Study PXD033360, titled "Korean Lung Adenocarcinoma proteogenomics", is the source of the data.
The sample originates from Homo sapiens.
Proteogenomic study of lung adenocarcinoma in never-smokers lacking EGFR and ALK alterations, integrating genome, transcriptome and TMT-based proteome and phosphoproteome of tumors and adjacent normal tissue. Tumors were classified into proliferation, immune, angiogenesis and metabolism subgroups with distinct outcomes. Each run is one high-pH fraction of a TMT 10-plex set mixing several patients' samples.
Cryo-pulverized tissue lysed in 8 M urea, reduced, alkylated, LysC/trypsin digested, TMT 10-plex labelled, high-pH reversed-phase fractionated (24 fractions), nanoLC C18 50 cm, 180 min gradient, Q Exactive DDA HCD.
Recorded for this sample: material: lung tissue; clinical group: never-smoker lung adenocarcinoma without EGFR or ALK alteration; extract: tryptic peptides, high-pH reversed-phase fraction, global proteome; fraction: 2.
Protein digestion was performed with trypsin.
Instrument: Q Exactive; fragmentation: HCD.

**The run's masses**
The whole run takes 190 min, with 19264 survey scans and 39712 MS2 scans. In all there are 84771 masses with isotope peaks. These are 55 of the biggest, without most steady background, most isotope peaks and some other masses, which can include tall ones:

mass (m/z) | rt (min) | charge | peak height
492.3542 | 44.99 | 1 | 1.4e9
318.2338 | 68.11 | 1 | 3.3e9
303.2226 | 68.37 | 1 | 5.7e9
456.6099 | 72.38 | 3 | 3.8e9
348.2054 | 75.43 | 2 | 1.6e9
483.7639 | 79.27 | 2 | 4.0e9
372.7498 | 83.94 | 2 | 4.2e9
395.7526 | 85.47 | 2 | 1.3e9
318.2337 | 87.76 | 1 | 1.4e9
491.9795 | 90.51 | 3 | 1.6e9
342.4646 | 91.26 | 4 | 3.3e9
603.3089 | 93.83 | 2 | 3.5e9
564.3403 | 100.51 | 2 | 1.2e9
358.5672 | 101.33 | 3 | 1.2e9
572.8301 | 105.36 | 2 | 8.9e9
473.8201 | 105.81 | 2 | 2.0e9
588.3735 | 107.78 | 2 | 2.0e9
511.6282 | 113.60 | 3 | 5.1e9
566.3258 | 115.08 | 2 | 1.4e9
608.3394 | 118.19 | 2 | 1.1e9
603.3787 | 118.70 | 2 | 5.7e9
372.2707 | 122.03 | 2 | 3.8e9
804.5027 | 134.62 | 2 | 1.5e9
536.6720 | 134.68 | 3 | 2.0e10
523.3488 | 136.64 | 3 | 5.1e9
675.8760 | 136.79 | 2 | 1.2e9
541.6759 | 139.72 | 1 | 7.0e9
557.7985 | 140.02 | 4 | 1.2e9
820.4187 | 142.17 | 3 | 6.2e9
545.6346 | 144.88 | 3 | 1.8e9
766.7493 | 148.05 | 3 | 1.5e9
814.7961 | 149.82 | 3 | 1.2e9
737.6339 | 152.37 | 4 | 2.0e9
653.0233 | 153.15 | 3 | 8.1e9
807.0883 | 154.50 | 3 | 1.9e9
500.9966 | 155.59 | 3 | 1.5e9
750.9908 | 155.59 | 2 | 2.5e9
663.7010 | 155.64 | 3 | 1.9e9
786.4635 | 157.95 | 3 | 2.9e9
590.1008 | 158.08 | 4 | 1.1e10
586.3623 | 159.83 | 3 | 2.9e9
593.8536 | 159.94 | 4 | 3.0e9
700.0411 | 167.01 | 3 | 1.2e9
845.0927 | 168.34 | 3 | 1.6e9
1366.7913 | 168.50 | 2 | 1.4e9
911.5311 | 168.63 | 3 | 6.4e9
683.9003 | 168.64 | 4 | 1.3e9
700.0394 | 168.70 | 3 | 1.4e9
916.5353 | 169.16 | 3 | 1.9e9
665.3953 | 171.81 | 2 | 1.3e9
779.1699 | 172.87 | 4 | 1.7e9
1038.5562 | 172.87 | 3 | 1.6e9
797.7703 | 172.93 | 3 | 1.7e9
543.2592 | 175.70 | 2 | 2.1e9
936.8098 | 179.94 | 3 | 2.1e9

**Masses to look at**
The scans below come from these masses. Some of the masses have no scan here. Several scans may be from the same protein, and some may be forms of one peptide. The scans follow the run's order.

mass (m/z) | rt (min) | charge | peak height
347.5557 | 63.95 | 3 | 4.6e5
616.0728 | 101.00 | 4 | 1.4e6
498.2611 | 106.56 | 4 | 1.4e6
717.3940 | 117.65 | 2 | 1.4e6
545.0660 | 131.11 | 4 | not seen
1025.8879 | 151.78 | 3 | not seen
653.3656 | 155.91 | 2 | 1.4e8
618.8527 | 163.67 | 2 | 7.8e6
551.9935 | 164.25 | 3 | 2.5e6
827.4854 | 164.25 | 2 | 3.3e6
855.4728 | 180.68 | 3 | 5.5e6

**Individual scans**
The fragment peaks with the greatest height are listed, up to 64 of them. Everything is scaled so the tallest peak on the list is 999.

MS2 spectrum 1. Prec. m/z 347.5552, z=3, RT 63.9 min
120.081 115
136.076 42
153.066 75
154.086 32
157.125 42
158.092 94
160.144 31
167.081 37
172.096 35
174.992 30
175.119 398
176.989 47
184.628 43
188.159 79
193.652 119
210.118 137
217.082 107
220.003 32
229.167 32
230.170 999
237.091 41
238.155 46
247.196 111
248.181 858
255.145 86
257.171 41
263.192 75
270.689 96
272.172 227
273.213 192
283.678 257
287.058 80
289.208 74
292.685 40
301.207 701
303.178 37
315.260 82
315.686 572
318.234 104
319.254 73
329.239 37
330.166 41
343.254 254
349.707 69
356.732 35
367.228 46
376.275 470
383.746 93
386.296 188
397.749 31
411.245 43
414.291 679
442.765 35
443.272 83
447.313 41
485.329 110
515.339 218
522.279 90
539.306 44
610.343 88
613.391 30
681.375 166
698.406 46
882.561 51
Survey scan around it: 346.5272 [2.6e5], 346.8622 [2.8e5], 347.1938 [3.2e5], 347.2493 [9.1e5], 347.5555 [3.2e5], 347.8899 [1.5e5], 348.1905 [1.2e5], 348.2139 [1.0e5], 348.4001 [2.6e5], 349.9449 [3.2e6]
Ion assignments:
175.119 → y1 +R
272.172 → y2 +P
698.406 → y6
349.707 → y6++
343.254 → b1 +[TMT6plex]-I
414.291 → b2 +A
485.329 → b3 +A
613.391 → b4 +Q
158.092 → y1-NH3
255.145 → y2-NH3
411.245 → y3-NH3
539.306 → y4-NH3
610.343 → y5-NH3
681.375 → y6-NH3
315.260 → a1
386.296 → a2
230.170 → whole tag
First choice: [TMT6plex]-IAAQRPR
Posterior probability: 95%
From: CMRF35-like molecule 8 (CD300A, Q9UGN4)

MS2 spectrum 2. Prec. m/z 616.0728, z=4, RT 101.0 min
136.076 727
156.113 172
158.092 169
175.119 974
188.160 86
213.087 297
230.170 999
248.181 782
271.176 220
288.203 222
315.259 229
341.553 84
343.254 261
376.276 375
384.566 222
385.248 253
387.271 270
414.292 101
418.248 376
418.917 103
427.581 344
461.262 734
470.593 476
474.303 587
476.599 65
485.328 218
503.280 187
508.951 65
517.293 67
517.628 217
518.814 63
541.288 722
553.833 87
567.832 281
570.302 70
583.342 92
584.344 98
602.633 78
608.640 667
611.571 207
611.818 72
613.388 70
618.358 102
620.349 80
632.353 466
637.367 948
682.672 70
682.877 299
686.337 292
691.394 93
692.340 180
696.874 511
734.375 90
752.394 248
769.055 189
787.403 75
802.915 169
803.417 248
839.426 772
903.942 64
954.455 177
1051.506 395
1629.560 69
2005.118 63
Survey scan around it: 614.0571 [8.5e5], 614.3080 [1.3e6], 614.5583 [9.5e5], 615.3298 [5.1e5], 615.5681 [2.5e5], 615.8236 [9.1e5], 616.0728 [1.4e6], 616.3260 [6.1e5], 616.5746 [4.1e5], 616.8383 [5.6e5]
Ion assignments:
175.119 → y1 +R
288.203 → y2 +I
387.271 → y3 +V
474.303 → y4 +S
637.367 → y5 +Y
752.394 → y6 +D
839.426 → y7 +S
954.455 → y8 +D
1051.506 → y9 +P
343.254 → b1 +[TMT6plex]-I
414.292 → b2 +A
485.328 → b3 +A
613.388 → b4 +Q
385.248 → b5++ +R
341.553 → b7+++ +PR
384.566 → b8+++ +E
427.581 → b9+++ +E
470.593 → b10+++ +E
541.288 → b12+++ +PD
570.302 → b13+++ +S
608.640 → b14+++ +D
158.092 → y1-NH3
271.176 → y2-NH3
567.832 → b8-NH3++
632.353 → b9-NH3++
696.874 → b10-NH3++
802.915 → b12-NH3++
903.942 → b14-NH3++
315.259 → a1
611.571 → parent-NH3++++
213.087 → PD internal
136.076 → Y immonium
230.170 → whole tag
611.818 → parent-NH3++++ 13C
803.417 → b12-NH3++ 13C
First choice: [TMT6plex]-IAAQRPREEEPDSDYSVIR picked at isotope +1
Posterior probability: 99%
From: CMRF35-like molecule 8 (CD300A, Q9UGN4)

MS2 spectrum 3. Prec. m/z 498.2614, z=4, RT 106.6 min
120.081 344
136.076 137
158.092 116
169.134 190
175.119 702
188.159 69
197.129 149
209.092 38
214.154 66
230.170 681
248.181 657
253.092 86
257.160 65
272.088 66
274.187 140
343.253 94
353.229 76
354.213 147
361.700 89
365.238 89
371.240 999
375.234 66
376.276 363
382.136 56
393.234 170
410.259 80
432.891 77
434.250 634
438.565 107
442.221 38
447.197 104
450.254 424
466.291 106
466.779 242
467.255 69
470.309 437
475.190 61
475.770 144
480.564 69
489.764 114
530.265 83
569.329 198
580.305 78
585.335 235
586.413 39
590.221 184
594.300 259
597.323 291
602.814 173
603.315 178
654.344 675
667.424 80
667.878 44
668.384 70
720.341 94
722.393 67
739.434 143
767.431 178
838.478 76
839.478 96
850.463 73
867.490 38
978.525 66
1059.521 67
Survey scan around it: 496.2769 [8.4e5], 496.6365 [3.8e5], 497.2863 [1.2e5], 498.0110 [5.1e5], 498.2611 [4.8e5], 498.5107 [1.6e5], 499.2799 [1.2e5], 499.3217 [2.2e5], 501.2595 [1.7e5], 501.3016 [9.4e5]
Ion assignments:
175.119 → y1 +R
274.187 → y2 +V
371.240 → y3 +P
470.309 → y4 +V
585.335 → y5 +D
722.393 → y6 +H
361.700 → y6++
393.234 → b1 +[TMT6plex]-Y
450.254 → b2 +G
597.323 → b3 +F
654.344 → b4 +G
767.431 → b5 +L
158.092 → y1-NH3
257.160 → y2-NH3
353.229 → y3-H2O
354.213 → y3-NH3
1059.521 → y9-NH3
530.265 → y9-NH3++
850.463 → b6-CH4SO
978.525 → b7-CH4SO
365.238 → a1
569.329 → a3
739.434 → a5
169.134 → VP-CO internal
197.129 → VP internal
253.092 → HD internal
382.136 → EHD internal
120.081 → F immonium
136.076 → Y immonium
230.170 → whole tag
First choice: [TMT6plex]-YGFGLM[Oxidation]QPEHDVPVR
Posterior probability: 90%
From: Prostacyclin synthase (PTGIS, Q16647)

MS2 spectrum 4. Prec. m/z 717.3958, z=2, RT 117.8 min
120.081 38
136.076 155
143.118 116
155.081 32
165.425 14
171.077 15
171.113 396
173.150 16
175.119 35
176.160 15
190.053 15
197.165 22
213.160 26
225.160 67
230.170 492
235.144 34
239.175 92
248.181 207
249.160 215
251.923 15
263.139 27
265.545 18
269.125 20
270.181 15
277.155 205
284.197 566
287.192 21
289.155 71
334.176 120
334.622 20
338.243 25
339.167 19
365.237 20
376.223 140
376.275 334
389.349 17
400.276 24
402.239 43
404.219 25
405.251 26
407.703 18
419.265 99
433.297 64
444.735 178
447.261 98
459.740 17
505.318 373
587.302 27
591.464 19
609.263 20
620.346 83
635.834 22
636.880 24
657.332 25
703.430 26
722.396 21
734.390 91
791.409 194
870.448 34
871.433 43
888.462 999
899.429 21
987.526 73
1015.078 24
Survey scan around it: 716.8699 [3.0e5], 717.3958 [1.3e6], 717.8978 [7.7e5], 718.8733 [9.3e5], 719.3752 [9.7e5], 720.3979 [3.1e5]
Ion assignments:
376.275 → y1 +K[TMT6plex]
505.318 → y2 +E
620.346 → y3 +D
734.390 → y4 +N
791.409 → y5 +G
888.462 → y6 +P
444.735 → y6++
987.526 → y7 +V
171.113 → b2 +AV
284.197 → b3 +L
447.261 → b4 +Y
870.448 → y6-H2O
871.433 → y6-NH3
143.118 → a2
419.265 → a4
155.081 → PG internal
213.160 → VL internal
235.144 → YV-CO internal
249.160 → LY-CO internal
263.139 → YV internal
269.125 → PGN internal
277.155 → LY internal
376.223 → VLY internal
136.076 → Y immonium
230.170 → whole tag
First choice: AVLYVPGNDEK[TMT6plex]
Posterior probability: 99%
From: Citramalyl-CoA lyase, mitochondrial (CLYBL, Q8N0X4)

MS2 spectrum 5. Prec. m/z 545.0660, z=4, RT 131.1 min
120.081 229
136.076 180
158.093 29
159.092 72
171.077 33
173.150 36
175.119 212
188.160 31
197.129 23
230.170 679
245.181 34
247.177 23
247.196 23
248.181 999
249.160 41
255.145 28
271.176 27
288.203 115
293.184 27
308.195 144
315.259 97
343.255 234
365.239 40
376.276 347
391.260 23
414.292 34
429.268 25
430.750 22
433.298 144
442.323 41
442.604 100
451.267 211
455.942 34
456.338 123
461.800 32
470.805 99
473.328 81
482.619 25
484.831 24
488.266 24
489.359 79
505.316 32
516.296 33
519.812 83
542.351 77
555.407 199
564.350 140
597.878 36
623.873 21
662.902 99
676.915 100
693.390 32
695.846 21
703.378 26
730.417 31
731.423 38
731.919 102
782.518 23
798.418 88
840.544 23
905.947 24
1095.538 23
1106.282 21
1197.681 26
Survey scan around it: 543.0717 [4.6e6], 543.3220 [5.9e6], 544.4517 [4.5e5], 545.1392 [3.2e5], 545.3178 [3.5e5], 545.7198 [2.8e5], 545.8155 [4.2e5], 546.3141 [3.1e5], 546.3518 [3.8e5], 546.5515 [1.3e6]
Ion assignments: none made
First choice: no confident match

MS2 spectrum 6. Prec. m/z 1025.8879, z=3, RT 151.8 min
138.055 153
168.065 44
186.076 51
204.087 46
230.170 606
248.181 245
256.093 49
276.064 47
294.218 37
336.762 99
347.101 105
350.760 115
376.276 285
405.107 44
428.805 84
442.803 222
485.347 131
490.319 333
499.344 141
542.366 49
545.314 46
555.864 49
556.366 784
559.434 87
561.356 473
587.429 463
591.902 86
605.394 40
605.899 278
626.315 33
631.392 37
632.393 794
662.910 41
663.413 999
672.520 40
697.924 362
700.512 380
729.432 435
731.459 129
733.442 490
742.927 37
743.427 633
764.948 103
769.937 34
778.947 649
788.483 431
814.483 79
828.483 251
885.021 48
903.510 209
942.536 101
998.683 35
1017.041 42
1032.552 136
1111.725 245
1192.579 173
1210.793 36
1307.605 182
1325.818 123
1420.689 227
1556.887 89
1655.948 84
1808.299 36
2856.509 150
Ion assignments:
376.276 → y1 +K[TMT6plex]
490.319 → y2 +N
561.356 → y3 +A
632.393 → y4 +A
731.459 → y5 +V
788.483 → y6 +G
903.510 → y7 +D
1032.552 → y8 +E
1192.579 → y9 +C[Carbamidomethyl]
1307.605 → y10 +D
1420.689 → y11 +L
587.429 → b1 +[TMT6plex]-K[TMT6plex]
294.218 → b1++
700.512 → b2 +I
350.760 → b2++
442.803 → b4++ +PS
499.344 → b5++ +L
1111.725 → b6 +N
556.366 → b6++
1210.793 → b7 +V
605.899 → b7++
1325.818 → b8 +D
663.413 → b8++
743.427 → b9++ +C[Carbamidomethyl]
1556.887 → b10 +A
778.947 → b10++
1655.948 → b11 +V
828.483 → b11++
885.021 → b12++ +L
942.536 → b13++ +D
769.937 → b10-H2O++
559.434 → a1
672.520 → a2
276.064 → DC[Carbamidomethyl] internal
347.101 → DC[Carbamidomethyl]A internal
405.107 → DC[Carbamidomethyl]E internal
626.315 → PSLNVD internal
230.170 → whole tag
First choice: [TMT6plex]-K[TMT6plex]IPSLNVDC[Carbamidomethyl]AVLDC[Carbamidomethyl]EDGVAANK[TMT6plex]
Posterior probability: 99%
From: Citramalyl-CoA lyase, mitochondrial (CLYBL, Q8N0X4)

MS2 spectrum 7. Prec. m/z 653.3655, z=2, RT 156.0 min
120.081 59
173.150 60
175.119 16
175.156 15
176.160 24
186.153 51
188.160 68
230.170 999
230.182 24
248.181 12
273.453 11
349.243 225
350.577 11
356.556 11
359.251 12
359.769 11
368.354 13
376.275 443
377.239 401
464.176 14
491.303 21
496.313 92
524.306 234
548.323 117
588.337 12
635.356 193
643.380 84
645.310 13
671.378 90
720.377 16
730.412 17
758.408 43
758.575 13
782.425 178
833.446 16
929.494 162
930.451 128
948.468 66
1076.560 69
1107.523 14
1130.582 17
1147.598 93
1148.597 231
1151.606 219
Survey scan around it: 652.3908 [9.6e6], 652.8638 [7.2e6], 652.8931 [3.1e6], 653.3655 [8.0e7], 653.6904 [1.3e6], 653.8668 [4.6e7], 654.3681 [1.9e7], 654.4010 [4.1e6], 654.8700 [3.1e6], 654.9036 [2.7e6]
Ion assignments:
376.275 → y1 +K[TMT6plex]
491.303 → y2 +D
548.323 → y3 +G
635.356 → y4 +S
782.425 → y5 +F
929.494 → y6 +F
377.239 → b1 +[TMT6plex]-F
524.306 → b2 +F
671.378 → b3 +F
758.408 → b4 +S
930.451 → b6 +GD
359.251 → y1-NH3
349.243 → a1
496.313 → a2
643.380 → a3
730.412 → a4
120.081 → F immonium
230.170 → whole tag
First choice: [TMT6plex]-FFFSGDK[TMT6plex]
Posterior probability: 99%
From: Vitronectin (VTN, P04004)

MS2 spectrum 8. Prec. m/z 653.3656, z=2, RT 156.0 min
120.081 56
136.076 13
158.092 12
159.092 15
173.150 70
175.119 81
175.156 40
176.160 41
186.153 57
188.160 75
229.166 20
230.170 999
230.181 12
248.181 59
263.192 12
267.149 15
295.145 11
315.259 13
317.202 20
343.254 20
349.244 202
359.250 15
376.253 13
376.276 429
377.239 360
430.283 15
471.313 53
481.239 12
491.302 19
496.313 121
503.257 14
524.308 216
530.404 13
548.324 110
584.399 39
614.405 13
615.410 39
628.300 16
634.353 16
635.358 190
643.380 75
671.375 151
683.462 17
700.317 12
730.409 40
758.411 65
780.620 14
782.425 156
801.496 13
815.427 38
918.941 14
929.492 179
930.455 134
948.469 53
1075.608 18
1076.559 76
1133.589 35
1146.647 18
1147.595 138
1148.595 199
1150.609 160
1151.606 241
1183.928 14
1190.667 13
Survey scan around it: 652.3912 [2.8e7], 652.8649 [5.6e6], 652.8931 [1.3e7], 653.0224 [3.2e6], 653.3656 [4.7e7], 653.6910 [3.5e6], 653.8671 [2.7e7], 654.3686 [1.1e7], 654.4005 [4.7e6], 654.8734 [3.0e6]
Same precursor as scan 7 and at about the same time. Shared peaks include scan 7's b4, b6, y1, y2, y3, y4, y5 and y6.
Ion assignments:
376.276 → y1 +K[TMT6plex]
491.302 → y2 +D
548.324 → y3 +G
635.358 → y4 +S
782.425 → y5 +F
929.492 → y6 +F
377.239 → b1 +[TMT6plex]-F
524.308 → b2 +F
671.375 → b3 +F
758.411 → b4 +S
815.427 → b5 +G
930.455 → b6 +D
359.250 → y1-NH3
349.244 → a1
496.313 → a2
643.380 → a3
730.409 → a4
267.149 → FF-CO internal
295.145 → FF internal
120.081 → F immonium
230.170 → whole tag
First choice: [TMT6plex]-FFFSGDK[TMT6plex]
Posterior probability: 99%
From: Vitronectin (VTN, P04004)

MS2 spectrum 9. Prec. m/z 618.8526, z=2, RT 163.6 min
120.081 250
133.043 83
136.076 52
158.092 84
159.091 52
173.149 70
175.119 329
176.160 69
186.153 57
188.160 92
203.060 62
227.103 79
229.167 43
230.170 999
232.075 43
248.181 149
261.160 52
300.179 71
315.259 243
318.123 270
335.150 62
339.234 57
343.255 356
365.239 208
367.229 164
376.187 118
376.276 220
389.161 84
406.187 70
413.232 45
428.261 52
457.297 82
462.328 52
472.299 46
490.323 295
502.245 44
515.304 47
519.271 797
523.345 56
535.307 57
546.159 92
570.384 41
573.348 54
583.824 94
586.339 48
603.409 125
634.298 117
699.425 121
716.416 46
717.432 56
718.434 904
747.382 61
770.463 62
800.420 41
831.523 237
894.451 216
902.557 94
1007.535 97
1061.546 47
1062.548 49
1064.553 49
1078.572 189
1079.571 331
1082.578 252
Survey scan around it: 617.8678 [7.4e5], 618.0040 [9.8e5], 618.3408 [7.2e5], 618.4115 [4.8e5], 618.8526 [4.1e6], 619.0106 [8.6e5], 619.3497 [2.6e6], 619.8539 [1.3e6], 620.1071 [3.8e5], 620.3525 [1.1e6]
Ion assignments:
175.119 → y1 +R
335.150 → y2 +C[Carbamidomethyl]
406.187 → y3 +A
519.271 → y4 +L
634.298 → y5 +D
747.382 → y6 +L
894.451 → y7 +F
343.255 → b1 +[TMT6plex]-L
490.323 → b2 +F
603.409 → b3 +L
718.434 → b4 +D
831.523 → b5 +L
902.557 → b6 +A
158.092 → y1-NH3
318.123 → y2-NH3
389.161 → y3-NH3
502.245 → y4-NH3
315.259 → a1
462.328 → a2
232.075 → AC[Carbamidomethyl] internal
261.160 → FL internal
376.187 → FLD internal
120.081 → F immonium
133.043 → C(cam) immonium
230.170 → whole tag
First choice: [TMT6plex]-LFLDLAC[Carbamidomethyl]R
Posterior probability: 99%
From: Ras-related protein Rab-30 (RAB30, Q15771)

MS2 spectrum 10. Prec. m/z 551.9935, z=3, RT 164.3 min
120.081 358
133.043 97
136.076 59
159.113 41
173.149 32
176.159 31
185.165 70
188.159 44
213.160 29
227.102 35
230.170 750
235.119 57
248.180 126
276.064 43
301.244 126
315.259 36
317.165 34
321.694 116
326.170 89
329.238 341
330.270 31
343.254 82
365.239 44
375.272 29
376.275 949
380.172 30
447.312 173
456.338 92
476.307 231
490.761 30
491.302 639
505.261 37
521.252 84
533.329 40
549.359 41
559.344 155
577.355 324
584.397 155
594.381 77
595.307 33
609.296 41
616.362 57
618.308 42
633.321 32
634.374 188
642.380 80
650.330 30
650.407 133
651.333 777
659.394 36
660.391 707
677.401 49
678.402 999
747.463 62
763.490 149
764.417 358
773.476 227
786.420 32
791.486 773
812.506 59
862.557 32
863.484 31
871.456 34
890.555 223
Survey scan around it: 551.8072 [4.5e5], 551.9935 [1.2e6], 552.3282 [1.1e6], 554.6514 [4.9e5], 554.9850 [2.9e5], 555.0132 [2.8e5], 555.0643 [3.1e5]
Ion assignments:
376.275 → y1 +K[TMT6plex]
491.302 → y2 +D
651.333 → y3 +C[Carbamidomethyl]
326.170 → y3++
764.417 → y4 +L
863.484 → y5 +V
329.238 → b1 +[TMT6plex]-V
476.307 → b2 +F
577.355 → b3 +T
678.402 → b4 +T
791.486 → b5 +L
890.555 → b6 +V
633.321 → y3-H2O
317.165 → y3-H2O++
559.344 → b3-H2O
660.391 → b4-H2O
773.476 → b5-H2O
301.244 → a1
549.359 → a3
650.407 → a4
763.490 → a5
862.557 → a6
185.165 → LV-CO internal
213.160 → LV internal
276.064 → C[Carbamidomethyl]D internal
120.081 → F immonium
133.043 → C(cam) immonium
230.170 → whole tag
First choice: [TMT6plex]-VFTTLVLC[Carbamidomethyl]DK[TMT6plex]
Posterior probability: 99%
From: Superkiller complex protein 2 (SKIC2, Q15477)

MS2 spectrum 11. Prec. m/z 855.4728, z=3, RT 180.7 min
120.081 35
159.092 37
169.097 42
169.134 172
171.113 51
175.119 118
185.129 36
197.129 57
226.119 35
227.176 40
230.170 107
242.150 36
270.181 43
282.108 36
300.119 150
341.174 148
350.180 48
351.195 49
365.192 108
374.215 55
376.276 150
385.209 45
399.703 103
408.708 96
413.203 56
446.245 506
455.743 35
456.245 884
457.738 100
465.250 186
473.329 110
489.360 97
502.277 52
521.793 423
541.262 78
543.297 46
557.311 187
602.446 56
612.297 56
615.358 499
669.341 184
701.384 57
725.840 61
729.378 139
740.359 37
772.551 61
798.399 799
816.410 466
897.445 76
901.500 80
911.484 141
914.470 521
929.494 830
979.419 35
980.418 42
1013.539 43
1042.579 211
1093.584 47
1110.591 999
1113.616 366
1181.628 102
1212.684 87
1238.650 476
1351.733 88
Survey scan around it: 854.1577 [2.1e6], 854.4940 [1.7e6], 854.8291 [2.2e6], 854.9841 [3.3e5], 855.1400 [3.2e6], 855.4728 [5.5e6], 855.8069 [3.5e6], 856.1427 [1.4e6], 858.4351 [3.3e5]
Ion assignments:
175.119 → y1 +R
374.215 → y3 +AQ
502.277 → y4 +Q
615.358 → y5 +L
914.470 → y8 +PSD
457.738 → y8++
1013.539 → y9 +V
1110.591 → y10 +P
1181.628 → y11 +A
1238.650 → y12 +G
1351.733 → y13 +L
446.245 → b2 +[TMT6plex]-TD
543.297 → b3 +P
729.378 → b4 +W
816.410 → b5 +S
929.494 → b6 +L
1042.579 → b7 +L
1113.616 → b8 +A
1212.684 → b9 +V
897.445 → y8-NH3
798.399 → b5-H2O
911.484 → b6-H2O
701.384 → a4
901.500 → a6
169.097 → AP internal
169.134 → PV-CO internal
171.113 → AV internal
185.129 → LA internal
197.129 → PV internal
226.119 → GAP internal
227.176 → LL internal
242.150 → LQ internal
270.181 → VLG internal
282.108 → PSD-H2O internal
300.119 → PSD internal
413.203 → PSDL internal
541.262 → PSDLQ internal
612.297 → PSDLQA internal
159.092 → W immonium
230.170 → whole tag
First choice: [TMT6plex]-TDPWSLLAVLGAPVPSDLQAQR picked at isotope +1
Posterior probability: 99%
From: Superkiller complex protein 2 (SKIC2, Q15477)

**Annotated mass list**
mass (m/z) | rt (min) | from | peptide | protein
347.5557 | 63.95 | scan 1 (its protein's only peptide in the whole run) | [TMT6plex]-IAAQRPR | CD300A (rests on one peptide)
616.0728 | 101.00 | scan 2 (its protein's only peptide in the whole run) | [TMT6plex]-IAAQRPREEEPDSDYSVIR picked at isotope +1 | CD300A (rests on one peptide)
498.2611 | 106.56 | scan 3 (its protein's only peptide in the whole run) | [TMT6plex]-YGFGLM[Oxidation]QPEHDVPVR | PTGIS (rests on one peptide)
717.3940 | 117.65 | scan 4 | AVLYVPGNDEK[TMT6plex] | CLYBL
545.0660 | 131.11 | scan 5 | no label | -
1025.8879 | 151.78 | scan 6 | [TMT6plex]-K[TMT6plex]IPSLNVDC[Carbamidomethyl]AVLDC[Carbamidomethyl]EDGVAANK[TMT6plex] | CLYBL
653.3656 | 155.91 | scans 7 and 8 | [TMT6plex]-FFFSGDK[TMT6plex] | VTN
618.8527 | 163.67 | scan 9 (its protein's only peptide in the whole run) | [TMT6plex]-LFLDLAC[Carbamidomethyl]R | RAB30 (rests on one peptide)
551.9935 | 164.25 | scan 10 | [TMT6plex]-VFTTLVLC[Carbamidomethyl]DK[TMT6plex] | SKIC2
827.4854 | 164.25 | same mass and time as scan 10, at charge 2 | [TMT6plex]-VFTTLVLC[Carbamidomethyl]DK[TMT6plex] | SKIC2
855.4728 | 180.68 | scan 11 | [TMT6plex]-TDPWSLLAVLGAPVPSDLQAQR picked at isotope +1 | SKIC2

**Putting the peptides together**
- Scans 1 and 2: 2 peptides of CMRF35-like molecule 8 (CD300A, Q9UGN4). These scans cover residues 279-297 of its 299 residues.
- Scans 4 and 6: 2 peptides of Citramalyl-CoA lyase, mitochondrial (CLYBL, Q8N0X4). These scans cover residues 47-57 and 61-82 of its 340 residues.
- Scans 10 and 11: 2 peptides of Superkiller complex protein 2 (SKIC2, Q15477). These scans cover residues 85-106 and 870-879 of its 1246 residues.